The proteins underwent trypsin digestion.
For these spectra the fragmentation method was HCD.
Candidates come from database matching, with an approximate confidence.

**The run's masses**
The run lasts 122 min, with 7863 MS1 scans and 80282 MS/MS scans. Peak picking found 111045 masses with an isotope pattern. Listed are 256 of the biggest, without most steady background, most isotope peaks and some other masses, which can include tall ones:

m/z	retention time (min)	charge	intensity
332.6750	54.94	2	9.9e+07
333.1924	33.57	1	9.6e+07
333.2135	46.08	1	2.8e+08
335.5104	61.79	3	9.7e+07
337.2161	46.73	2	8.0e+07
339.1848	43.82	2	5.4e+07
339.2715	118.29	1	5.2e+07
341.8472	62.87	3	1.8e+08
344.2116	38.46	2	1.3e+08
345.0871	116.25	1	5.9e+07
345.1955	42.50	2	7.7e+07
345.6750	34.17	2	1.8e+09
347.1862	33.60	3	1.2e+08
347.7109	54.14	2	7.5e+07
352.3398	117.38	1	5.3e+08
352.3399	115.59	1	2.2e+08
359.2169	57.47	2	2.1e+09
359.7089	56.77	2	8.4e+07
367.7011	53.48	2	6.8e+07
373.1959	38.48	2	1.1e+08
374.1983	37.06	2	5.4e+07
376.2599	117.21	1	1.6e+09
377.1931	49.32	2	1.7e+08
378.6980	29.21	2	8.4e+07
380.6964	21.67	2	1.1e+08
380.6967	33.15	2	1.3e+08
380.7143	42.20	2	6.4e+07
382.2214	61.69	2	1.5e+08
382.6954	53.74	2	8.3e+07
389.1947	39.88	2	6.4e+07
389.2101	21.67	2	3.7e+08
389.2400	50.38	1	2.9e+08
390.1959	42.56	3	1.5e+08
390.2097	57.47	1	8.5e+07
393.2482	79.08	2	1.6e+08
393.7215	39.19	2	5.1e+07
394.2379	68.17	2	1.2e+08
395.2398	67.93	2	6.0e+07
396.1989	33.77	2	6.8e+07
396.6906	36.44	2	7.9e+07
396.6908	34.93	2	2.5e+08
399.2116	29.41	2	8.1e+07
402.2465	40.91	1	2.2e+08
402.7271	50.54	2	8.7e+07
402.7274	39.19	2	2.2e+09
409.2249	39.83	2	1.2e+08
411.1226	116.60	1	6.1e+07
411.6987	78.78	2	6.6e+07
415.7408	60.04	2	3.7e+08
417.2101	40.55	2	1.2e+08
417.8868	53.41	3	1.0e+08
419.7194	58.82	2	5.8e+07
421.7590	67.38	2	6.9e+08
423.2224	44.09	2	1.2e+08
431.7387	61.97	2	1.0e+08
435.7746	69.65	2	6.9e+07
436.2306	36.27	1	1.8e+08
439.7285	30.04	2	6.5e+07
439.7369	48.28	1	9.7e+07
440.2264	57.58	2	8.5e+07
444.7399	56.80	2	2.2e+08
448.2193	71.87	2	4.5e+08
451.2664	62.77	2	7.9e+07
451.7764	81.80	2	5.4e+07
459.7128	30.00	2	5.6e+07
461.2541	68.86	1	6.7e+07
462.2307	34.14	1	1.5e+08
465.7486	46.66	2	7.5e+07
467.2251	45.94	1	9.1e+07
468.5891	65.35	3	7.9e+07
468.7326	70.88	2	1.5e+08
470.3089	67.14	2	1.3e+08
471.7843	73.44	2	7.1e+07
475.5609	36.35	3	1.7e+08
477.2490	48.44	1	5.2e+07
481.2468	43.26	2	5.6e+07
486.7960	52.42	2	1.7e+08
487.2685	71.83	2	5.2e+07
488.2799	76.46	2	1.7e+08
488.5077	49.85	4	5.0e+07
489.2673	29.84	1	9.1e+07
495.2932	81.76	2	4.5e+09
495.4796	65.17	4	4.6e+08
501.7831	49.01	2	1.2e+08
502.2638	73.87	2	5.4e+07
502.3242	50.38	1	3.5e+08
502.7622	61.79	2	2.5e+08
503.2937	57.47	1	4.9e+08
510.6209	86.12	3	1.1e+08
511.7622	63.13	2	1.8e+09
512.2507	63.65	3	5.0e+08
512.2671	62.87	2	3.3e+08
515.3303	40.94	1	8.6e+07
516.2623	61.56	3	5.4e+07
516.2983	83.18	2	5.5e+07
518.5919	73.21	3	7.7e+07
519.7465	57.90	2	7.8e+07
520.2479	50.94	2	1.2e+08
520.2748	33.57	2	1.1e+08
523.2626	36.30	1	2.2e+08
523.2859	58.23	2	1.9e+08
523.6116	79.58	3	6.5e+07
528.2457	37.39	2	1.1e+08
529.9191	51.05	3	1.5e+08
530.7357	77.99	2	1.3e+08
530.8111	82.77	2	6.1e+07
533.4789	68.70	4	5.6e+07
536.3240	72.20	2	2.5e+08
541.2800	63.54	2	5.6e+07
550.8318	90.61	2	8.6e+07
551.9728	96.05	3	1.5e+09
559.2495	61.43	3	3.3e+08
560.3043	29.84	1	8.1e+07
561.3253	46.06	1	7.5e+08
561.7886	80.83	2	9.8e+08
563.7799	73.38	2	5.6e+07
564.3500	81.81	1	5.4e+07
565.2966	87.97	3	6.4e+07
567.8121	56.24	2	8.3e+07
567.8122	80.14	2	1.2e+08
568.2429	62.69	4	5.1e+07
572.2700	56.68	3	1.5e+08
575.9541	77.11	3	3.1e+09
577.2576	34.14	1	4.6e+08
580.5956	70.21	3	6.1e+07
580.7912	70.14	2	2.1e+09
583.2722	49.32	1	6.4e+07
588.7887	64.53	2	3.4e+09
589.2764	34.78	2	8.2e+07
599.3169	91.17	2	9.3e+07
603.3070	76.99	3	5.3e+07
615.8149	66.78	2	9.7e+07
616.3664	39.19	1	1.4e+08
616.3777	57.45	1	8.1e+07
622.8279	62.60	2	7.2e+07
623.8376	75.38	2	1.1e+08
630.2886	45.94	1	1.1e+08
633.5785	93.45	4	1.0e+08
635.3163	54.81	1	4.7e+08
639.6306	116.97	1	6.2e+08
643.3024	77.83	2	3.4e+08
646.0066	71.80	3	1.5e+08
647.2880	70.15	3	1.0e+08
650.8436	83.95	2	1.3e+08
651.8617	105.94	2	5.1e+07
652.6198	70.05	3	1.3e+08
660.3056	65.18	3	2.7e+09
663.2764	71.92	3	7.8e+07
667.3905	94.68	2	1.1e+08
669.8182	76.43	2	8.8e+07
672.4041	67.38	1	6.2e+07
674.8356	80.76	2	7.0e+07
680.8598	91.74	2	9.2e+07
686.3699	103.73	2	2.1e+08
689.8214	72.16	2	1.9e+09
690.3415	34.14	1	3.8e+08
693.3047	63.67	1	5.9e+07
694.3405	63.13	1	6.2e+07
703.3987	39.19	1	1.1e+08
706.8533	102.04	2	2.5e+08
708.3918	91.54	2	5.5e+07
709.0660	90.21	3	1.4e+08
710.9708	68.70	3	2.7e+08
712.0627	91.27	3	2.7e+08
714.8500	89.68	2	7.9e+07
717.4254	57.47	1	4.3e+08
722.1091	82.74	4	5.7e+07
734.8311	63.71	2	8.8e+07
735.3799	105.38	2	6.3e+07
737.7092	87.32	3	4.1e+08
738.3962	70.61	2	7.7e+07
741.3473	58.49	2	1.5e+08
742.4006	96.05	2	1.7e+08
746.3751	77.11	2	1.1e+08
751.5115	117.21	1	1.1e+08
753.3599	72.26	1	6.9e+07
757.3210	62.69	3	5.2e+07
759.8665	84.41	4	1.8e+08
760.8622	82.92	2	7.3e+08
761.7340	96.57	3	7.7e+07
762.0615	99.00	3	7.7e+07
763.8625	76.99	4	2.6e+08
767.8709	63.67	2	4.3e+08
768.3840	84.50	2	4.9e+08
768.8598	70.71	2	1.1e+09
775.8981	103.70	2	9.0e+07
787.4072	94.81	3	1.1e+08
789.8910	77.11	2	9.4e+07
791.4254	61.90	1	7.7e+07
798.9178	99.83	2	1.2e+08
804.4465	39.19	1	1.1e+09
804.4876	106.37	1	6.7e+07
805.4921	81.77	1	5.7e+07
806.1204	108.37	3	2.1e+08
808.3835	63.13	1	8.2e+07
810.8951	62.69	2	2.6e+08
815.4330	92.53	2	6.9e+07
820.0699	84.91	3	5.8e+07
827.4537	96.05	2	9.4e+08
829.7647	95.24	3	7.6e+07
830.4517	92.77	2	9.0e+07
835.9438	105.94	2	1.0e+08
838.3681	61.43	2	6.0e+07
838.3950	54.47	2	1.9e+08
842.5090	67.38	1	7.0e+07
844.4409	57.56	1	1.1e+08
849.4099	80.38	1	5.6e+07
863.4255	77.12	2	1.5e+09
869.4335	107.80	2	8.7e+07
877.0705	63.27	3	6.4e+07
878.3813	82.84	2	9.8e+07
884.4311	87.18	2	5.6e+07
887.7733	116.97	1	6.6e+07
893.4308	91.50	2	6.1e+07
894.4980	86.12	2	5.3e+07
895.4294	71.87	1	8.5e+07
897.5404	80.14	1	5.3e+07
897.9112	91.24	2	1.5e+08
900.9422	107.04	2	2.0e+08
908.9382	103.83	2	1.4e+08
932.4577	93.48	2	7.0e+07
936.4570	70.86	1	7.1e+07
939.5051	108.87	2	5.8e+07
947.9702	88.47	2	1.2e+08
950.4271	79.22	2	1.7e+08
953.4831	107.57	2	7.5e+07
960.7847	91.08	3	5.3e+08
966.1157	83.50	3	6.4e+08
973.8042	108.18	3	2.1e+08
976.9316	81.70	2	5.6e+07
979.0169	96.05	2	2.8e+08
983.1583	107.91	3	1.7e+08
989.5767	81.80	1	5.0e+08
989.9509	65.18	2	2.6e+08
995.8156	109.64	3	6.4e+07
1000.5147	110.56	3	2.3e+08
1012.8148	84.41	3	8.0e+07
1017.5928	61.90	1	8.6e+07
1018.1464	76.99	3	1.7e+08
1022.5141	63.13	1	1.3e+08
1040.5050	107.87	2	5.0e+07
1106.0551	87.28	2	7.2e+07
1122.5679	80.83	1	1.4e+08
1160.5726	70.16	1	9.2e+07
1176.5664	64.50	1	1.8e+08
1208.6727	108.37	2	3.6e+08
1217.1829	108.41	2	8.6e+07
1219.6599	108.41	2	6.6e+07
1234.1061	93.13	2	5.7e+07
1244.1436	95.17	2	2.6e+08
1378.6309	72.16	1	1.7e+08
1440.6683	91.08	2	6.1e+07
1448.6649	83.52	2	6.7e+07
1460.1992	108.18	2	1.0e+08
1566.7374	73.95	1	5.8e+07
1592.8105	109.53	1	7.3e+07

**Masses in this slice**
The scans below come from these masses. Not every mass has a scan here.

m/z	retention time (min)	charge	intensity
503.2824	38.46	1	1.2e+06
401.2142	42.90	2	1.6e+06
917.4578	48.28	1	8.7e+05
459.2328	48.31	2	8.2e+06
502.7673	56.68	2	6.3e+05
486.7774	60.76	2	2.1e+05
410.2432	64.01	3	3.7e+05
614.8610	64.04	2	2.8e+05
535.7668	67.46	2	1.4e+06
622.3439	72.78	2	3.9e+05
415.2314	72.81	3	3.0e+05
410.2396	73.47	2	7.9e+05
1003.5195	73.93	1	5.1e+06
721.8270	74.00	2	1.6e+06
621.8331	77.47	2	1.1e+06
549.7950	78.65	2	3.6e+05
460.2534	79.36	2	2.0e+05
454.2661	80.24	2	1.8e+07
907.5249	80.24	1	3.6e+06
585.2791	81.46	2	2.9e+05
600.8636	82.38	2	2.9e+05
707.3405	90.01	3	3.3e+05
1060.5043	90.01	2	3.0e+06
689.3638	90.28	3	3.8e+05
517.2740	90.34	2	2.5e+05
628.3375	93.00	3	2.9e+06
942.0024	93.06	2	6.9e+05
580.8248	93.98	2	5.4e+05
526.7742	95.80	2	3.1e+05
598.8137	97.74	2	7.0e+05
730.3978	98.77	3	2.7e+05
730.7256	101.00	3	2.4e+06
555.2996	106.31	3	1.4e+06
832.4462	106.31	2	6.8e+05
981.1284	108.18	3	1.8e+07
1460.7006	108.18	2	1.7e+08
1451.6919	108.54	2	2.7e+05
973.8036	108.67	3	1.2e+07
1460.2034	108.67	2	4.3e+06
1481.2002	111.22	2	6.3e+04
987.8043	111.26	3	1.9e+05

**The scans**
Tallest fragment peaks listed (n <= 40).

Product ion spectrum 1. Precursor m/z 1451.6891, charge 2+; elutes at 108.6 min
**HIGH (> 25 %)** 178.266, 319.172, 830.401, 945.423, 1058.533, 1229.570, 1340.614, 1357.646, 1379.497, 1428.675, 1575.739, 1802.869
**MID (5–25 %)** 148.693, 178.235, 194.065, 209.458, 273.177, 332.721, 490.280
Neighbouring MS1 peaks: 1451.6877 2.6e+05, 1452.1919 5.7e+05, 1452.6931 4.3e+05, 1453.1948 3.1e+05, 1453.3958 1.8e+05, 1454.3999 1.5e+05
Top hit: YAFSALFANDNLFAQGNIDN(-nh3)DLSVSGR
Certainty: 35%
Other possibilities: other (65%)
Peak identities: 319.172 [y3], 830.401 [y8], 945.423 [y9], 1229.570 [y12], 1340.614 [y13-NH3], 1357.646 [y13], 1428.675 [y14], 1575.739 [y15], 1802.869 [y17]

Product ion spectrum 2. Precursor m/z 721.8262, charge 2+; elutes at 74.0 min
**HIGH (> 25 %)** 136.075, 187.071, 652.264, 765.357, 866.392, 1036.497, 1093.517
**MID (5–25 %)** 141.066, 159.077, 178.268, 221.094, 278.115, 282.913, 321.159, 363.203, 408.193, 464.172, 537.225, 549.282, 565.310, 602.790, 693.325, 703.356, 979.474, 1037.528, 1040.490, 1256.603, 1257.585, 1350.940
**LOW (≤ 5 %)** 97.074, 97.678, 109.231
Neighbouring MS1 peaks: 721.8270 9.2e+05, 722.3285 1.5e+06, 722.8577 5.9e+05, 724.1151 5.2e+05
Top hit: GEYGGITLDESC[+71.0371]K
Certainty: 90%
Peak identities: 136.075 [Imm-Y], 159.077 [a2], 187.071 [b2], 221.094 [internal YG], 278.115 [internal YGG], 321.159 [y2], 408.193 [y3], 464.172 [b5], 537.225 [y4], 652.264 [y5], 693.325 [y12++], 765.357 [y6], 866.392 [y7], 979.474 [y8], 1036.497 [y9], 1093.517 [y10], 1256.603 [y11]

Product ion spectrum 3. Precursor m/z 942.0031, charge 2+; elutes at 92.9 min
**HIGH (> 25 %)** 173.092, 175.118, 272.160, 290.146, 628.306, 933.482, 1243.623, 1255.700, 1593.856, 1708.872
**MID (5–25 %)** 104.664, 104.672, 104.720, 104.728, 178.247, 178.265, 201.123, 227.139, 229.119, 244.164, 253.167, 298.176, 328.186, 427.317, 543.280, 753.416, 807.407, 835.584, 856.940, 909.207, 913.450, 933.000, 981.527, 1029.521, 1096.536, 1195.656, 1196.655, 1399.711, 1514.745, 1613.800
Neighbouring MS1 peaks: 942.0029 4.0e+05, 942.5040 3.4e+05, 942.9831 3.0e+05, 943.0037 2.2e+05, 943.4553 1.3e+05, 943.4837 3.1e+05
Top hit: IRNEDLLNLNVALDDR
Certainty: 90%
Peak identities: 175.118 [y1], 201.123 [internal DL-CO], 229.119 [internal DL], 253.167 [b2-NH3], 290.146 [y2], 628.306 [b5], 807.407 [y14++], 933.000 [parent-H2O++], 933.482 [parent-NH3++], 1029.521 [y9], 1195.656 [b10], 1196.655 [b10 iso1], 1255.700 [y11], 1593.856 [b14], 1613.800 [y14], 1708.872 [b15]

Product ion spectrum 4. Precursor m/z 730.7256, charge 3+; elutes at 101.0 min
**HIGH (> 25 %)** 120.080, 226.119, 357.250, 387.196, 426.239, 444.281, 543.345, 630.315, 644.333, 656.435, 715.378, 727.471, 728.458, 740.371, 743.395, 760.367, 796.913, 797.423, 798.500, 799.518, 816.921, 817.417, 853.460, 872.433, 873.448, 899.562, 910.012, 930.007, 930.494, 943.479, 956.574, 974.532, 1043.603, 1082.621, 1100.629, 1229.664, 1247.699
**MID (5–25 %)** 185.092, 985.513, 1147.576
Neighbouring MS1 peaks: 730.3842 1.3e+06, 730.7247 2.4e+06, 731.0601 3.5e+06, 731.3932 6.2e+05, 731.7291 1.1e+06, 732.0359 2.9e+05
Top hit: SKN(deam)GELLEAFGSGTAAIVSPIK
Certainty: 90%
Peak identities: 120.080 [Imm-F], 185.092 [internal SP], 357.250 [y3], 444.281 [y4], 543.345 [y5], 630.315 [b6], 656.435 [y6], 715.378 [y15-H2O++], 727.471 [y7], 743.395 [b7], 798.500 [y8], 872.433 [b8], 899.562 [y9], 930.494 [y19++], 943.479 [b9], 956.574 [y10], 1043.603 [y11], 1082.621 [y12-H2O], 1100.629 [y12], 1147.576 [b11], 1247.699 [y13]

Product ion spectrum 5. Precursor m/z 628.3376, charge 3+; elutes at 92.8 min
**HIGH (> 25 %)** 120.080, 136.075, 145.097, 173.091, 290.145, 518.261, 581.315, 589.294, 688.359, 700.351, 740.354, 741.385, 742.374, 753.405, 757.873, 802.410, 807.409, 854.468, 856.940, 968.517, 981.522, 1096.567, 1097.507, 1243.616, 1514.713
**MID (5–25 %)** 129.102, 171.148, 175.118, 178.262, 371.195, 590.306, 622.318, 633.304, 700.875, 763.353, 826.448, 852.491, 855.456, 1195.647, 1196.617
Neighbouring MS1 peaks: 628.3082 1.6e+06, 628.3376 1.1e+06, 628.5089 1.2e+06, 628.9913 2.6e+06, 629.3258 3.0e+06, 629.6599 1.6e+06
The same neutral mass as scan 3, at another charge and at about the same time. Recurring here: that scan's b10, y1, y2 and y14++.
Top hit: IRNEDLLNLNVALDDR
Certainty: 99%
Peak identities: 175.118 [y1], 290.145 [y2], 371.195 [b6++], 518.261 [y4], 589.294 [y5], 688.359 [y6], 741.385 [b6], 802.410 [y7], 807.409 [y14++], 854.468 [b7], 968.517 [b8], 1195.647 [b10]

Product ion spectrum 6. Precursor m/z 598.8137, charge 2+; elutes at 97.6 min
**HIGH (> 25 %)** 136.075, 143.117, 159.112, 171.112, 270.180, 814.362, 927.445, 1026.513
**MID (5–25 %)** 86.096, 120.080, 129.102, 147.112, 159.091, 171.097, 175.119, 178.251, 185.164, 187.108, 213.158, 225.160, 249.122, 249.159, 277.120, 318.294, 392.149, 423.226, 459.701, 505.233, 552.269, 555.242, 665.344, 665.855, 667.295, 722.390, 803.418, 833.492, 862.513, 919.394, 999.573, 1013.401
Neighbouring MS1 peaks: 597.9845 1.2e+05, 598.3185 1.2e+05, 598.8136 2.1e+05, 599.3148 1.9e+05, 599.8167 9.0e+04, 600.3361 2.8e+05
Top hit: AVVLFDEFEK
Certainty: 99%
Peak identities: 86.096 [Imm-L/I], 120.080 [Imm-F], 129.102 [y1-H2O], 143.117 [a2], 147.112 [y1], 171.112 [b2], 185.164 [internal VL-CO], 213.158 [internal VL], 249.122 [internal EF-CO], 270.180 [b3], 277.120 [internal EF], 423.226 [y3], 552.269 [y4], 667.295 [y5], 814.362 [y6], 927.445 [y7], 1026.513 [y8]

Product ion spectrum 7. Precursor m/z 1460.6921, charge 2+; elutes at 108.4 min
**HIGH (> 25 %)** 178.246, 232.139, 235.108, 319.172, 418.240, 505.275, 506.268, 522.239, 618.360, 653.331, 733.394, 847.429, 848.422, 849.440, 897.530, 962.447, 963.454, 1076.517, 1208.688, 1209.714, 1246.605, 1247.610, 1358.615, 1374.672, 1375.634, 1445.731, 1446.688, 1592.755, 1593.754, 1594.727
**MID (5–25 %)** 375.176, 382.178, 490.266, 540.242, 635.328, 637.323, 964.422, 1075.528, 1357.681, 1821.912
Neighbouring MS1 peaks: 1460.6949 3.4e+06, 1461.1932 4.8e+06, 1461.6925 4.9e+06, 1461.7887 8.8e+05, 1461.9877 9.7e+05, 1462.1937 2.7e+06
Top hit: YAFSALFANDNLFAQGN(deam)IDNDLSVSGR
Certainty: 40%
Other possibilities: YAFSALFANDNLFAQGNIDN(deam)DLSVSGR (35%); YAFSALFANDNLFAQ(deam)GNIDNDLSVSGR (15%)
Positional isomers that this scan does not fully resolve.
Peak identities (top candidate): 232.139 [y2], 235.108 [b2], 319.172 [y3], 382.178 [b3], 418.240 [y4], 505.275 [y5], 522.239 [b5-H2O], 540.242 [b5], 618.360 [y6], 635.328 [b6-H2O], 653.331 [b6], 733.394 [y7], 847.429 [y8], 962.447 [y9], 963.454 [y9 iso1], 1075.528 [y10], 1247.610 [y12], 1358.615 [y13-NH3], 1375.634 [y13], 1446.688 [y14], 1593.754 [y15]

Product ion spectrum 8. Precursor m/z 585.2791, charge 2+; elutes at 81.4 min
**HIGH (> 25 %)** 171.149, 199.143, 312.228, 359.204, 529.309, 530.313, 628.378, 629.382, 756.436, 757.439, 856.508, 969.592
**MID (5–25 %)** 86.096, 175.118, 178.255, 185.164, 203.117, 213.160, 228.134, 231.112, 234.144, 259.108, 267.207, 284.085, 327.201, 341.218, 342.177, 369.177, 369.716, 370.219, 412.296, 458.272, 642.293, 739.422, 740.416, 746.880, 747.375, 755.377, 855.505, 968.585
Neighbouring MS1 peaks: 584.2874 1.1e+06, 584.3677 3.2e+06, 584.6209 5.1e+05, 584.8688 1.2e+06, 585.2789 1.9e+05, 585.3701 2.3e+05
Top hit: EGDLLFSC[+71.0371]SK
Certainty: 90%
Peak identities: 86.096 [Imm-L/I], 234.144 [y2], 284.085 [b3-H2O], 642.293 [y5], 755.377 [y6]
Another precursor seems to contribute: VVLVQVAVPSR [z=2] - 175.118 [y1], 199.143 [b2], 312.228 [b3], 359.204 [y3], 458.272 [y4], 529.309 [y5], 628.378 [y6], 756.436 [y7], 855.505 [y8], 968.585 [y9]

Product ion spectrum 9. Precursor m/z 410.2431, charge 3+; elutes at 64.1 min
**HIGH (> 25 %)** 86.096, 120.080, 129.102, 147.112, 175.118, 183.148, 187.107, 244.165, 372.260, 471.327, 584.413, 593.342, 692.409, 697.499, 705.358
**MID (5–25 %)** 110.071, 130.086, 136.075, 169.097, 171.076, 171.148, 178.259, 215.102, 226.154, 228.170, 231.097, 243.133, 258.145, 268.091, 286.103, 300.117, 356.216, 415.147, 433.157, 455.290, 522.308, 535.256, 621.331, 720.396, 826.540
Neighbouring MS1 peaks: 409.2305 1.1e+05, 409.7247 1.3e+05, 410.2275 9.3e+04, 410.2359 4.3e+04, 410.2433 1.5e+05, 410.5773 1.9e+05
Top hit: VDSTELIVKPK
Certainty: 99%
Peak identities: 86.096 [Imm-L/I], 129.102 [y1-H2O], 130.086 [y1-NH3], 147.112 [y1], 187.107 [a2], 215.102 [b2], 226.154 [y2-H2O], 244.165 [y2], 356.216 [internal ELI], 372.260 [y3], 433.157 [internal DSTE], 455.290 [y8-H2O++], 471.327 [y4], 584.413 [y5], 697.499 [y6], 826.540 [y7]

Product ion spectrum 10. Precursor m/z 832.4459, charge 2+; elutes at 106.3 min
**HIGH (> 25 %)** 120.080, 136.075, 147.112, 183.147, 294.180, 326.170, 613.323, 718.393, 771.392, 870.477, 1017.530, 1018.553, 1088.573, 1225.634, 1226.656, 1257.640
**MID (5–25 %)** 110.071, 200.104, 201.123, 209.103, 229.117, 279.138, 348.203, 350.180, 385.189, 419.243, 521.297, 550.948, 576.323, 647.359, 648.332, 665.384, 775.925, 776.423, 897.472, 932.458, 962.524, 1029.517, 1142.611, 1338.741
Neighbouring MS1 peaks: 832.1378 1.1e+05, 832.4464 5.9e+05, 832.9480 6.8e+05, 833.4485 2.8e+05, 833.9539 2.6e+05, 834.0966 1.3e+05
Top hit: LDPIHAFVSYNLFK
Certainty: 99%
Peak identities: 110.071 [Imm-H], 120.080 [Imm-F], 136.075 [Imm-Y], 147.112 [y1], 201.123 [a2], 209.103 [internal HA], 229.117 [b2], 294.180 [y2], 326.170 [b3], 348.203 [internal PIH], 576.323 [b5], 613.323 [y10++], 647.359 [b6], 718.393 [y12++], 771.392 [y6], 776.423 [b7-H2O], 870.477 [y7], 962.524 [b9-H2O], 1017.530 [y8], 1088.573 [y9], 1225.634 [y10], 1257.640 [b11], 1338.741 [y11]

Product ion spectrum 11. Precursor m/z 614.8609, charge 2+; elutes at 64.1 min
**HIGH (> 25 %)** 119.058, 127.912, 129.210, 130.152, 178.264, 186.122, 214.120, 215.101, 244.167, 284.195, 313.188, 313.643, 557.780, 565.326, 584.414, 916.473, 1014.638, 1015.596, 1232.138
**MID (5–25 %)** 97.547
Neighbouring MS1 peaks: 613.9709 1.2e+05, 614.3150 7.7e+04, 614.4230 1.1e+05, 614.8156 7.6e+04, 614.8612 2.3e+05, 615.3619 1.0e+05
The same neutral mass as scan 9, in a different charge state and at about the same time. Recurring here: scan 9's b2, y2 and y5.
Top hit: VDSTELIVKPK
Certainty: 90%
Peak identities: 215.101 [b2], 244.167 [y2], 284.195 [y5-NH3++], 565.326 [y10++], 584.414 [y5], 1014.638 [y9]

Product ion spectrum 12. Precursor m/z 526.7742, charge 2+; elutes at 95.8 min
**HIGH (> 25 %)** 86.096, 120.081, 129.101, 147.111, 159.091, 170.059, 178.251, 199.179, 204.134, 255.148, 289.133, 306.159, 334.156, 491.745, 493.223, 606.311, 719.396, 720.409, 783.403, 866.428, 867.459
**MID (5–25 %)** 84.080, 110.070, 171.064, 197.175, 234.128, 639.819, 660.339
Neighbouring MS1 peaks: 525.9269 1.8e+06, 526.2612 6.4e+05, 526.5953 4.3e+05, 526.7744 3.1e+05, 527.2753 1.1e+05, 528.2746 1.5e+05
Top hit: WFILSSDGK
Certainty: 99%
Peak identities: 84.080 [Imm-K-NH3], 86.096 [Imm-L/I], 120.081 [Imm-F], 129.101 [y1-H2O], 147.111 [y1], 159.091 [Imm-W], 204.134 [y2], 306.159 [a2], 334.156 [b2], 493.223 [y5], 606.311 [y6], 719.396 [y7]

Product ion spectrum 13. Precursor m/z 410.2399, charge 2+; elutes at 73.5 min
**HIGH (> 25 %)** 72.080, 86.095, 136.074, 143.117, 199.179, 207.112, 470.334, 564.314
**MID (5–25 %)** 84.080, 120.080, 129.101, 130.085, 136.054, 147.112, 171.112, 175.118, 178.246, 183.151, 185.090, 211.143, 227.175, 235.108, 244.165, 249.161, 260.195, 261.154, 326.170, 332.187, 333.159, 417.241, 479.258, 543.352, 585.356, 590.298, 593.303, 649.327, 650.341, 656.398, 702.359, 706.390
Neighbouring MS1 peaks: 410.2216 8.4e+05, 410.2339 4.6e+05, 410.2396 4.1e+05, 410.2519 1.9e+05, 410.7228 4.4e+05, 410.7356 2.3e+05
Top hit: LLNFANK
Certainty: 99%
Peak identities: 84.080 [Imm-K-NH3], 86.095 [Imm-L/I], 120.080 [Imm-F], 129.101 [y1-H2O], 130.085 [y1-NH3], 147.112 [y1], 199.179 [a2], 227.175 [b2], 261.154 [y2], 332.187 [y3], 479.258 [y4], 593.303 [y5], 706.390 [y6]

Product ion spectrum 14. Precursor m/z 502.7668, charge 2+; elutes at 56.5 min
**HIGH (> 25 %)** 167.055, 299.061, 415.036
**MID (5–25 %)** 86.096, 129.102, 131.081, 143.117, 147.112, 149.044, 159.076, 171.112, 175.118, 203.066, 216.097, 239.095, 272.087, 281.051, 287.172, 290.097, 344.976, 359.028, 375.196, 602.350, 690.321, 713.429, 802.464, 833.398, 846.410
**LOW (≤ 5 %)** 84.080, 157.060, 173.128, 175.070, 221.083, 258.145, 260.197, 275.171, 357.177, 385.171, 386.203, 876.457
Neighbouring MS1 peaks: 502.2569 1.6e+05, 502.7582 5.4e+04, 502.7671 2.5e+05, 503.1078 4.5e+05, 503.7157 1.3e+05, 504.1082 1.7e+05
Top hit: SDSLVVEQK
Certainty: 99%
Peak identities: 84.080 [Imm-K-NH3], 86.096 [Imm-L/I], 129.102 [y1-H2O], 147.112 [y1], 175.070 [a2], 203.066 [b2], 258.145 [y2-NH3], 272.087 [b3-H2O], 275.171 [y2], 290.097 [b3], 385.171 [b4-H2O], 386.203 [y3-H2O], 602.350 [y5], 802.464 [y7]
Another precursor seems to contribute: SAGVWENNK [z=2] - 159.076 [b2], 216.097 [b3], 375.196 [y3], 690.321 [y5], 846.410 [y7]

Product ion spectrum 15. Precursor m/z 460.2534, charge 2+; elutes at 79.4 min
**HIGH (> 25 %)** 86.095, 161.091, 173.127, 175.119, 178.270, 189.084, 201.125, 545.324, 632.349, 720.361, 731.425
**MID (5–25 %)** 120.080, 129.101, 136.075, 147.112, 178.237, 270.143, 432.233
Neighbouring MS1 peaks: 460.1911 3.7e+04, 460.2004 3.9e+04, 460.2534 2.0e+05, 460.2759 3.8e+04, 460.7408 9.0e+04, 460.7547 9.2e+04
Top hit: TSVSLAWR
Certainty: 99%
Peak identities: 86.095 [Imm-L/I], 161.091 [a2], 173.127 [internal SL-CO], 175.119 [y1], 189.084 [b2], 201.125 [internal SL], 270.143 [b3-H2O], 432.233 [y3], 545.324 [y4], 632.349 [y5], 731.425 [y6]

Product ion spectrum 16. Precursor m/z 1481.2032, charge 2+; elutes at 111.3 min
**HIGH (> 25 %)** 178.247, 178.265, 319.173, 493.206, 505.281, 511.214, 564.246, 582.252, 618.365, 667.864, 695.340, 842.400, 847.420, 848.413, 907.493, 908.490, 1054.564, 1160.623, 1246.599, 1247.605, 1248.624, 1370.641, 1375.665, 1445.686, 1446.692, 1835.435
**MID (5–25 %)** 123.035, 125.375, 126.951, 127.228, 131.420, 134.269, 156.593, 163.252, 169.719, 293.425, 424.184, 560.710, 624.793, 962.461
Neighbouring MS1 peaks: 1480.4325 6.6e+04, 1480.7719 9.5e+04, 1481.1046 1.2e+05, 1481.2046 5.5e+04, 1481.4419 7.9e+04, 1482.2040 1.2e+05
Top hit: (ac)-YAFSALFANDNLFAQGNIDNDLSVSGR
Certainty: 40%
Other possibilities: other (60%)
Peak identities: 319.173 [y3], 424.184 [b3], 493.206 [b4-H2O], 505.281 [y5], 511.214 [b4], 564.246 [b5-H2O], 582.252 [b5], 618.365 [y6], 695.340 [b6], 842.400 [b7], 847.420 [y8], 962.461 [y9], 1246.599 [y12], 1247.605 [y12 iso1], 1445.686 [y14], 1446.692 [y14 iso1]

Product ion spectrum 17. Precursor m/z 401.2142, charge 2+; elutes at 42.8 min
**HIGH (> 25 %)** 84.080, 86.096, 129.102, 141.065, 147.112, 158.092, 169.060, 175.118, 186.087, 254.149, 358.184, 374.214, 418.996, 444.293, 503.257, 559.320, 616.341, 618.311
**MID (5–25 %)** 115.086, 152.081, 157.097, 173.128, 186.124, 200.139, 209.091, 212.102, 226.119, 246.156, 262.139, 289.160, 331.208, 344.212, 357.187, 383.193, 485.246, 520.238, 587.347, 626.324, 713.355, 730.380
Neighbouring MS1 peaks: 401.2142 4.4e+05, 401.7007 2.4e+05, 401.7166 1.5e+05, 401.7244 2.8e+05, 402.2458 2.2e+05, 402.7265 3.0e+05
Top hit: ANLEQAR
Certainty: 98%
Peak identities: 86.096 [Imm-L/I], 158.092 [a2], 169.060 [b2-NH3], 175.118 [y1], 186.087 [b2], 246.156 [y2], 357.187 [y3-NH3], 374.214 [y3], 485.246 [y4-H2O], 503.257 [y4], 616.341 [y5], 713.355 [y6-NH3], 730.380 [y6]

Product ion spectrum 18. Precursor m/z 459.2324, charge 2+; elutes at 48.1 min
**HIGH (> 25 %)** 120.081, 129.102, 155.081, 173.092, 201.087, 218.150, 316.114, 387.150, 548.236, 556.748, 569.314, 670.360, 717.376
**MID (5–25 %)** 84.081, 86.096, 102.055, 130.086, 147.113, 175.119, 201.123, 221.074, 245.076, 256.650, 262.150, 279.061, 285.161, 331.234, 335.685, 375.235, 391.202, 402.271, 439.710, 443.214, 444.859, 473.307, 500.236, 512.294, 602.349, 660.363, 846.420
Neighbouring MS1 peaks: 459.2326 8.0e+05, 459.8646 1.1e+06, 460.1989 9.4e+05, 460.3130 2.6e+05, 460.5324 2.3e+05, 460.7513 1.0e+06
Top hit: AEDEAALAK
Certainty: 99%
Peak identities: 84.081 [Imm-K-NH3], 86.096 [Imm-L/I], 102.055 [Imm-E], 129.102 [y1-H2O], 130.086 [y1-NH3], 147.113 [y1], 173.092 [a2], 201.087 [b2], 201.123 [y2-NH3], 218.150 [y2], 245.076 [internal ED], 316.114 [b3], 331.234 [y3], 387.150 [internal DEAA], 402.271 [y4], 473.307 [y5], 602.349 [y6], 717.376 [y7], 846.420 [y8]

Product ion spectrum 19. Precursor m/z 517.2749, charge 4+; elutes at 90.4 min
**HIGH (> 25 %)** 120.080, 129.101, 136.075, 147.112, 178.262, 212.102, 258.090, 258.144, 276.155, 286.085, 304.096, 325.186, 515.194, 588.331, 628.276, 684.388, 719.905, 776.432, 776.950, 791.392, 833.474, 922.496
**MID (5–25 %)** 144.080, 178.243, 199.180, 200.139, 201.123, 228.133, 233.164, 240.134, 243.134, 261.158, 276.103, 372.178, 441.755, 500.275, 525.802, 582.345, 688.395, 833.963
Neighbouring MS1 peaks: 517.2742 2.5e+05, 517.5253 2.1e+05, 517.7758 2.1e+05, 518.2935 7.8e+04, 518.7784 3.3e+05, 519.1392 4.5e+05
Top hit: EC[+71.0371]PNIAGFIKPHIDEALK
Certainty: 90%
Peak identities: 120.080 [Imm-F], 129.101 [y1-H2O], 147.112 [y1], 200.139 [internal NI-CO], 212.102 [internal PN], 228.133 [internal NI], 233.164 [internal FI-CO], 261.158 [internal FI], 276.103 [a2], 286.085 [b2-H2O], 304.096 [b2], 325.186 [internal PNI], 515.194 [b4], 525.802 [y9++], 582.345 [y10++], 588.331 [y16+++], 628.276 [b5], 684.388 [y12++], 688.395 [y6], 719.905 [y13++], 833.474 [y15++], 922.496 [y8]

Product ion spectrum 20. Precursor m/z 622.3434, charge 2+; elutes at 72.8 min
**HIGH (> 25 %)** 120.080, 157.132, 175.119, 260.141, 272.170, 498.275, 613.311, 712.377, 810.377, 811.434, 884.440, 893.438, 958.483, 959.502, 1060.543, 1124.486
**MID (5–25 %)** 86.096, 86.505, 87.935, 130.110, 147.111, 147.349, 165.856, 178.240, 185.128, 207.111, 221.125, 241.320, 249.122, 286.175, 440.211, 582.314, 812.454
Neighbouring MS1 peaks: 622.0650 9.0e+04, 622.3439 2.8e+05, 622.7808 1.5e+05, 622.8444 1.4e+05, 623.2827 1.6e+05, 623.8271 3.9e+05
Top hit: LATFVVDSHVR
Certainty: 99%
Peak identities: 86.096 [Imm-L/I], 120.080 [Imm-F], 157.132 [a2], 175.119 [y1], 185.128 [b2], 249.122 [internal TF], 286.175 [b3], 498.275 [y4], 613.311 [y5], 712.377 [y6], 811.434 [y7]

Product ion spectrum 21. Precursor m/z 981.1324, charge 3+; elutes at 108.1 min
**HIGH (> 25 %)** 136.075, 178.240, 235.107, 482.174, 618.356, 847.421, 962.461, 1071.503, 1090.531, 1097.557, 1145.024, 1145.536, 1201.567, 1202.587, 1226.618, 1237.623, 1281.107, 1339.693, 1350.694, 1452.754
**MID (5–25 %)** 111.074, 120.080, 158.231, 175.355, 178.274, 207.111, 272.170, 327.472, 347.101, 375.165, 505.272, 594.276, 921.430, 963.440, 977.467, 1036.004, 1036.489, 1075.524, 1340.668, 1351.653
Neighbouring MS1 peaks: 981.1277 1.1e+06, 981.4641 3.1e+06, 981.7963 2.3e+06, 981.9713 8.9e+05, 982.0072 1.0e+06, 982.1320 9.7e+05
Top hit: YAFSALFANDNLFAQGNIDNDLSVSGR with a sodium ion in place of a proton (+21.982 Da); the site is not settled
Certainty: 40%
Other possibilities: other (60%)
Peak identities: 120.080 [Imm-F], 136.075 [Imm-Y], 207.111 [a2], 235.107 [b2], 505.272 [y5], 618.356 [y6], 847.421 [y8], 962.461 [y9], 1071.503 [y20++], 1075.524 [y10], 1145.024 [y21++], 1201.567 [y22++]

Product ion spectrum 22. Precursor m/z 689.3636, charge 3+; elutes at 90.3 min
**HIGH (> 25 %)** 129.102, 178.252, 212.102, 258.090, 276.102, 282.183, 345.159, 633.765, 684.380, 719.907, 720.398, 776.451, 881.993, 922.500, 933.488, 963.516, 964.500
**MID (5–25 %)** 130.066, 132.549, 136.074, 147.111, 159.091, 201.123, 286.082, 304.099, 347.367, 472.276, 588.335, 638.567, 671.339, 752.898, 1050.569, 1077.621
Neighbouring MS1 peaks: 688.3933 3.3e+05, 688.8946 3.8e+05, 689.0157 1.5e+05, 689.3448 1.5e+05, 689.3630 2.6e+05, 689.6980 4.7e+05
Same neutral mass as scan 19, at another charge and at about the same time. Recurring here: scan 19's b2, y1, y8, y12++, y13++ and y16+++.
Top hit: EC[+71.0371]PNIAGFIKPHIDEALK
Certainty: 90%
Peak identities: 129.102 [y1-H2O], 147.111 [y1], 276.102 [a2], 286.082 [b2-H2O], 304.099 [b2], 588.335 [y16+++], 684.380 [y12++], 719.907 [y13++], 776.451 [y14++], 881.993 [y16++], 922.500 [y8]

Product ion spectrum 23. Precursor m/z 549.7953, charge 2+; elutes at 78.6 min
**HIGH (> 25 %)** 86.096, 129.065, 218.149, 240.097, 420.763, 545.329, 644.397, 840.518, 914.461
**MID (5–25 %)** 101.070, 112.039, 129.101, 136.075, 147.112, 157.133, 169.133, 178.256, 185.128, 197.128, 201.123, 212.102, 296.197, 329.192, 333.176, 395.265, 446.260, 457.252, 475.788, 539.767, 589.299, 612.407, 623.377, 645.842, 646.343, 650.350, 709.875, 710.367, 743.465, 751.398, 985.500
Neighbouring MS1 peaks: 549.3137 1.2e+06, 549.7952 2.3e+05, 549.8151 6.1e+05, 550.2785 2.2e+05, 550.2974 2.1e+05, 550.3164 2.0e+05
Top hit: LAYTFEVQK
Certainty: 99%
Peak identities: 86.096 [Imm-L/I], 101.070 [Imm-Q], 129.101 [y1-H2O], 136.075 [Imm-Y], 147.112 [y1], 157.133 [a2], 185.128 [b2], 650.350 [y5], 751.398 [y6], 914.461 [y7], 985.500 [y8]

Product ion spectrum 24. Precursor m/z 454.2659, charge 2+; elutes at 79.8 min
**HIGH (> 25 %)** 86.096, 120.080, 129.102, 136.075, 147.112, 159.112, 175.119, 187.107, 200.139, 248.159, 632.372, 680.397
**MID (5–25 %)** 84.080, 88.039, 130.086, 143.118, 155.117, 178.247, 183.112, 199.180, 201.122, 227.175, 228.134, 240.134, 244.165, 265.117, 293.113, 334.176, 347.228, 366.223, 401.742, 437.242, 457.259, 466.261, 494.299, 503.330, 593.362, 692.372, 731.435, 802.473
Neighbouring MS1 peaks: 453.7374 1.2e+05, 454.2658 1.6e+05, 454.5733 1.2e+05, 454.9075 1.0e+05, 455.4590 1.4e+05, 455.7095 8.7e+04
Top hit: NLSVFVTK
Certainty: 99%
Peak identities: 84.080 [Imm-K-NH3], 86.096 [Imm-L/I], 120.080 [Imm-F], 129.102 [y1-H2O], 130.086 [y1-NH3], 147.112 [y1], 200.139 [a2], 228.134 [b2], 248.159 [y2], 334.176 [internal SVF], 347.228 [y3], 494.299 [y4], 593.362 [y5], 680.397 [y6]

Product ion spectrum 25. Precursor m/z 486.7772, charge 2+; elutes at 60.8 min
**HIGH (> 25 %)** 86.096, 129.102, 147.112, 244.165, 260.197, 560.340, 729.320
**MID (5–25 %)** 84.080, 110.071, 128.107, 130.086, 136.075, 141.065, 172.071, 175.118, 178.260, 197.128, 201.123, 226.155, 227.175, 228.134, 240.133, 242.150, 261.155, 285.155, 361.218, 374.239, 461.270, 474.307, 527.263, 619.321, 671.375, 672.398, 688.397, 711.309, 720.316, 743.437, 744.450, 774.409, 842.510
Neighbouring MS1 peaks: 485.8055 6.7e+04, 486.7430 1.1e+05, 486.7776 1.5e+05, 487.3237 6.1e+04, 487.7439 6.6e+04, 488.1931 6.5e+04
Top hit: GNLQVSNIK
Certainty: 99%
Peak identities: 84.080 [Imm-K-NH3], 86.096 [Imm-L/I], 129.102 [y1-H2O], 130.086 [y1-NH3], 147.112 [y1], 172.071 [b2], 260.197 [y2], 285.155 [b3], 374.239 [y3], 461.270 [y4], 560.340 [y5], 671.375 [y6-NH3], 688.397 [y6]

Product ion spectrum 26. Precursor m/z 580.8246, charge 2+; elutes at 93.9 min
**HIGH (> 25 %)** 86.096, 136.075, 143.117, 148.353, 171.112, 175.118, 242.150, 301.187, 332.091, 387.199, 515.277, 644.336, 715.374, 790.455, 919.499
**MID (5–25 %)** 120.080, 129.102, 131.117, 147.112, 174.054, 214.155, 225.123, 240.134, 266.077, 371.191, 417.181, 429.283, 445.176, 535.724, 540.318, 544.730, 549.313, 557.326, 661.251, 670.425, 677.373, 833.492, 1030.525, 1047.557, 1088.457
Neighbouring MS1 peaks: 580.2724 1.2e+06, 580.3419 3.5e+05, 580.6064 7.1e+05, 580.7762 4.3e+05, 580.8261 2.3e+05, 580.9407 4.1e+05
Top hit: IQELQNLFR
Certainty: 99%
Peak identities: 86.096 [Imm-L/I], 120.080 [Imm-F], 175.118 [y1], 214.155 [a2], 225.123 [b2-NH3], 242.150 [b2], 371.191 [b3], 515.277 [y8-H2O++], 549.313 [y4], 677.373 [y5], 790.455 [y6], 919.499 [y7], 1030.525 [y8-NH3], 1047.557 [y8]

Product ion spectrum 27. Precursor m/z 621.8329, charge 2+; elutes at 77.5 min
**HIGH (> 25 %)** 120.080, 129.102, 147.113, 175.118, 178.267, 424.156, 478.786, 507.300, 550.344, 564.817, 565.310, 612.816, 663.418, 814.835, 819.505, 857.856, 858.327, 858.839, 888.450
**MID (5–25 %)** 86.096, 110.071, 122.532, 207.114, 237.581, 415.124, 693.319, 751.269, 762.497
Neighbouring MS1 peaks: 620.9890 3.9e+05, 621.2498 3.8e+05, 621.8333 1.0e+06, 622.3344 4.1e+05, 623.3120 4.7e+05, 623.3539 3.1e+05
Top hit: GGN(deam)GHGVIVYLR
Certainty: 98%
Peak identities: 86.096 [Imm-L/I], 110.071 [Imm-H], 175.118 [y1], 424.156 [b5], 478.786 [y8++], 507.300 [y9++], 550.344 [y4], 564.817 [y10++], 612.816 [parent-H2O++], 663.418 [y5], 693.319 [b8], 762.497 [y6], 819.505 [y7]

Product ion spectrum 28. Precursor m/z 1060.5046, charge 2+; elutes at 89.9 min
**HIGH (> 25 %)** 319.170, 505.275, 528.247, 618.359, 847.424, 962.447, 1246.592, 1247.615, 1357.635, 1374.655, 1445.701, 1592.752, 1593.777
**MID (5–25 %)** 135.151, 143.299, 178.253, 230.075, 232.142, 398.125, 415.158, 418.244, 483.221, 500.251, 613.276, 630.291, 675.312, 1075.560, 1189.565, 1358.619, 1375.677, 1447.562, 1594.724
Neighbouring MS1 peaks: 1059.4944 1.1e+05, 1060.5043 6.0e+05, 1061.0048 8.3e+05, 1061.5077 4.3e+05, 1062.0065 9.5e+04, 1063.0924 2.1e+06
Top hit: ANDNLFAQGNIDNDLSVSGR
Certainty: 99%
Peak identities: 232.142 [y2], 319.170 [y3], 398.125 [b4-NH3], 415.158 [b4], 418.244 [y4], 500.251 [a5], 505.275 [y5], 528.247 [b5], 618.359 [y6], 675.312 [b6], 847.424 [y8], 962.447 [y9], 1189.565 [y11], 1246.592 [y12], 1357.635 [y13-NH3], 1374.655 [y13], 1445.701 [y14], 1592.752 [y15]

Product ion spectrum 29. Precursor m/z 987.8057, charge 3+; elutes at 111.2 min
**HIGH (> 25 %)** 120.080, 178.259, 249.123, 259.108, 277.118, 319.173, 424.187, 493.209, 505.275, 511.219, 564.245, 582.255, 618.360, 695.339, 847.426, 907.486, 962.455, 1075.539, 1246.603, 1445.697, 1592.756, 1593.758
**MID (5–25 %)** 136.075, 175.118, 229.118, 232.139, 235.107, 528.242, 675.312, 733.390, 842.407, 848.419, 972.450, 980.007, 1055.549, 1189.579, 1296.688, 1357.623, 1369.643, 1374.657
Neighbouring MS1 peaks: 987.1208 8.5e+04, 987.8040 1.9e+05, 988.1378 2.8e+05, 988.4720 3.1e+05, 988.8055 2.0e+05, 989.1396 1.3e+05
Compared with scan 28, the neutral mass is about 841.40 Da heavier. Shared peaks include that scan's y6, y8, y9, y11, y12, y13, y14 and y15. Shifted by that mass: scan 28's b5 to 1369.643 (b12 here).
Top hit: (ac)-YAFSALFANDNLFAQGNIDNDLSVSGR
Certainty: 90%
Peak identities: 120.080 [Imm-F], 136.075 [Imm-Y], 175.118 [y1], 229.118 [internal ID], 232.139 [y2], 235.107 [internal FS], 249.123 [a2], 259.108 [b2-H2O], 277.118 [b2], 319.173 [y3], 424.187 [b3], 493.209 [b4-H2O], 505.275 [y5], 511.219 [b4], 564.245 [b5-H2O], 582.255 [b5], 618.360 [y6], 695.339 [b6], 733.390 [y7], 842.407 [b7], 847.426 [y8], 962.455 [y9], 1075.539 [y10], 1189.579 [y11], 1246.603 [y12], 1357.623 [y13-NH3], 1369.643 [b12], 1374.657 [y13], 1445.697 [y14], 1592.756 [y15], 1593.758 [y15 iso1]

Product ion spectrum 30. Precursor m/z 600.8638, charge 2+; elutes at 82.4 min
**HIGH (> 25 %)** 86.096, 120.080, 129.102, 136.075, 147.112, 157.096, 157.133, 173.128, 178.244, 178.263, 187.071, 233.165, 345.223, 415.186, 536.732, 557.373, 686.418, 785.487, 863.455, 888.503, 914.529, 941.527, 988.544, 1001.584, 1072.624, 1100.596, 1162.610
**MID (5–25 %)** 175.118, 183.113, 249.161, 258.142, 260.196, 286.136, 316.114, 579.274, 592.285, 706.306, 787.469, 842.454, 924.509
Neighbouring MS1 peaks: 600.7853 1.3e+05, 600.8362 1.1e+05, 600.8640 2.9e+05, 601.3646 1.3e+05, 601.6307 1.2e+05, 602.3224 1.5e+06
Top hit: KALTDALEVIK
Certainty: 99%
Peak identities: 86.096 [Imm-L/I], 129.102 [y1-H2O], 147.112 [y1], 183.113 [b2-NH3], 260.196 [y2], 842.454 [b8], 888.503 [y8], 924.509 [b9-NH3], 941.527 [b9], 1001.584 [y9], 1072.624 [y10]

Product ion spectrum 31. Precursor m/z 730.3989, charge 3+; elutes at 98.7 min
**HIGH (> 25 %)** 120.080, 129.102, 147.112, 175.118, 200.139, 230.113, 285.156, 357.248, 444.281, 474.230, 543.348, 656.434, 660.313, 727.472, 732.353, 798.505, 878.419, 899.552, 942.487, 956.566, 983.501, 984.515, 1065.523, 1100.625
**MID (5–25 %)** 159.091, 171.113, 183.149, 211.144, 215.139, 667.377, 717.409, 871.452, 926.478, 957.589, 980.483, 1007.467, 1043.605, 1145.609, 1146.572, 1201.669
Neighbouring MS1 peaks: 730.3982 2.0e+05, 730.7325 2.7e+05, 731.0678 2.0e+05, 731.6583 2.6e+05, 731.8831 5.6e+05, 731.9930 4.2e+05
Against scan 4, this peptide measures about 0.98 Da lighter. Recurring here: that scan's y5, y6, y7, y8, y9, y10, y11 and y12. Moved by the same mass: that scan's b8 to 871.452, b9 to 942.487, b11 to 1146.572.
Top hit: SKNGELLEAFGSGTAAIVSPIK
Certainty: 99%
Peak identities: 120.080 [Imm-F], 129.102 [y1-H2O], 147.112 [y1], 183.149 [internal PI-CO], 211.144 [internal PI], 230.113 [internal GTA], 357.248 [y3], 444.281 [y4], 543.348 [y5], 656.434 [y6], 727.472 [y7], 798.505 [y8], 871.452 [b8], 899.552 [y9], 942.487 [b9], 956.566 [y10], 1043.605 [y11], 1100.625 [y12], 1146.572 [b11]

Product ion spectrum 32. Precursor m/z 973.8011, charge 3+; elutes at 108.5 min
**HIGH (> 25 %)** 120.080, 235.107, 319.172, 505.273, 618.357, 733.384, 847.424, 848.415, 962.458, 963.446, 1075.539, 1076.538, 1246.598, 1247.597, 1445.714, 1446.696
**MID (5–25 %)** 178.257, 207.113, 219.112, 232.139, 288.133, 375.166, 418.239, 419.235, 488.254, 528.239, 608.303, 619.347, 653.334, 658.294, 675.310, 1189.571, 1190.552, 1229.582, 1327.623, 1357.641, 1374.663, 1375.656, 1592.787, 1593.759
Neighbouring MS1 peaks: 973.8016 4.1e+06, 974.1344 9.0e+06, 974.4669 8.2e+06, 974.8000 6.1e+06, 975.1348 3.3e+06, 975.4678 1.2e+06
Against scan 29, the neutral mass is about 42.01 Da lighter. Recurring here: scan 29's y8, y9, y10, y11, y12, y13, y14 and y15. Moved by the same mass: that scan's b2 to 235.107, b6 to 653.334, b12 to 1327.623.
Top hit: YAFSALFANDNLFAQGNIDNDLSVSGR
Certainty: 99%
Peak identities: 120.080 [Imm-F], 207.113 [a2], 219.112 [internal AF], 232.139 [y2], 235.107 [b2], 319.172 [y3], 418.239 [y4], 488.254 [y5-NH3], 505.273 [y5], 618.357 [y6], 653.334 [b6], 733.384 [y7], 847.424 [y8], 962.458 [y9], 1075.539 [y10], 1076.538 [y10 iso1], 1189.571 [y11], 1229.582 [y12-NH3], 1246.598 [y12], 1247.597 [y12 iso1], 1327.623 [b12], 1357.641 [y13-NH3], 1374.663 [y13], 1375.656 [y13 iso1], 1445.714 [y14], 1592.787 [y15]

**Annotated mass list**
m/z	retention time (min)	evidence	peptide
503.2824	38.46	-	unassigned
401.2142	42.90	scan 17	ANLEQAR
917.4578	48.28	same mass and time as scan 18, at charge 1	AEDEAALAK
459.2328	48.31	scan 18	AEDEAALAK
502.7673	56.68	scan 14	SDSLVVEQK
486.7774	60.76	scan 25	GNLQVSNIK
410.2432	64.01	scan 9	VDSTELIVKPK
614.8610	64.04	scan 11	VDSTELIVKPK
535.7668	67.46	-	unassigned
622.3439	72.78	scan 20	LATFVVDSHVR
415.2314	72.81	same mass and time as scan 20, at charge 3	LATFVVDSHVR
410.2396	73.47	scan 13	LLNFANK
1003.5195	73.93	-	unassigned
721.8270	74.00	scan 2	GEYGGITLDESC[+71.0371]K
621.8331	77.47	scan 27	GGN(deam)GHGVIVYLR
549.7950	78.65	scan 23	LAYTFEVQK
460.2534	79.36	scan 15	TSVSLAWR
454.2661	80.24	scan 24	NLSVFVTK
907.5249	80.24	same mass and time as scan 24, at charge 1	NLSVFVTK
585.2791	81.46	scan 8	EGDLLFSC[+71.0371]SK
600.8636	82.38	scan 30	KALTDALEVIK
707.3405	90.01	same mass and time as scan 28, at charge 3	ANDNLFAQGNIDNDLSVSGR
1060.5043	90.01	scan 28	ANDNLFAQGNIDNDLSVSGR
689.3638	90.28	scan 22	EC[+71.0371]PNIAGFIKPHIDEALK
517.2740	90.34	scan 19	EC[+71.0371]PNIAGFIKPHIDEALK
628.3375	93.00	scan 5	IRNEDLLNLNVALDDR
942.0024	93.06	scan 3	IRNEDLLNLNVALDDR
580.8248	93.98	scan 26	IQELQNLFR
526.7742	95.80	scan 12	WFILSSDGK
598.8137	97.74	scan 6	AVVLFDEFEK
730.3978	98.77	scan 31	SKNGELLEAFGSGTAAIVSPIK
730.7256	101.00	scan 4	SKN(deam)GELLEAFGSGTAAIVSPIK
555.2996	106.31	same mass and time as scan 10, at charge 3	LDPIHAFVSYNLFK
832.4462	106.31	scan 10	LDPIHAFVSYNLFK
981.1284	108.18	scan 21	YAFSALFANDNLFAQGNIDNDLSVSGR and a sodium ion in place of a proton (+21.982 Da), position not fixed by the fragments (only a guess)
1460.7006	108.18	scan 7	YAFSALFANDNLFAQGN(deam)IDNDLSVSGR (site uncertain)
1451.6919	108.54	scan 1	YAFSALFANDNLFAQGNIDN(-nh3)DLSVSGR (only a guess)
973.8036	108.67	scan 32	YAFSALFANDNLFAQGNIDNDLSVSGR
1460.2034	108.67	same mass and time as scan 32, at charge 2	YAFSALFANDNLFAQGNIDNDLSVSGR
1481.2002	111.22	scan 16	(ac)-YAFSALFANDNLFAQGNIDNDLSVSGR (only a guess)
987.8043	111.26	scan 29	(ac)-YAFSALFANDNLFAQGNIDNDLSVSGR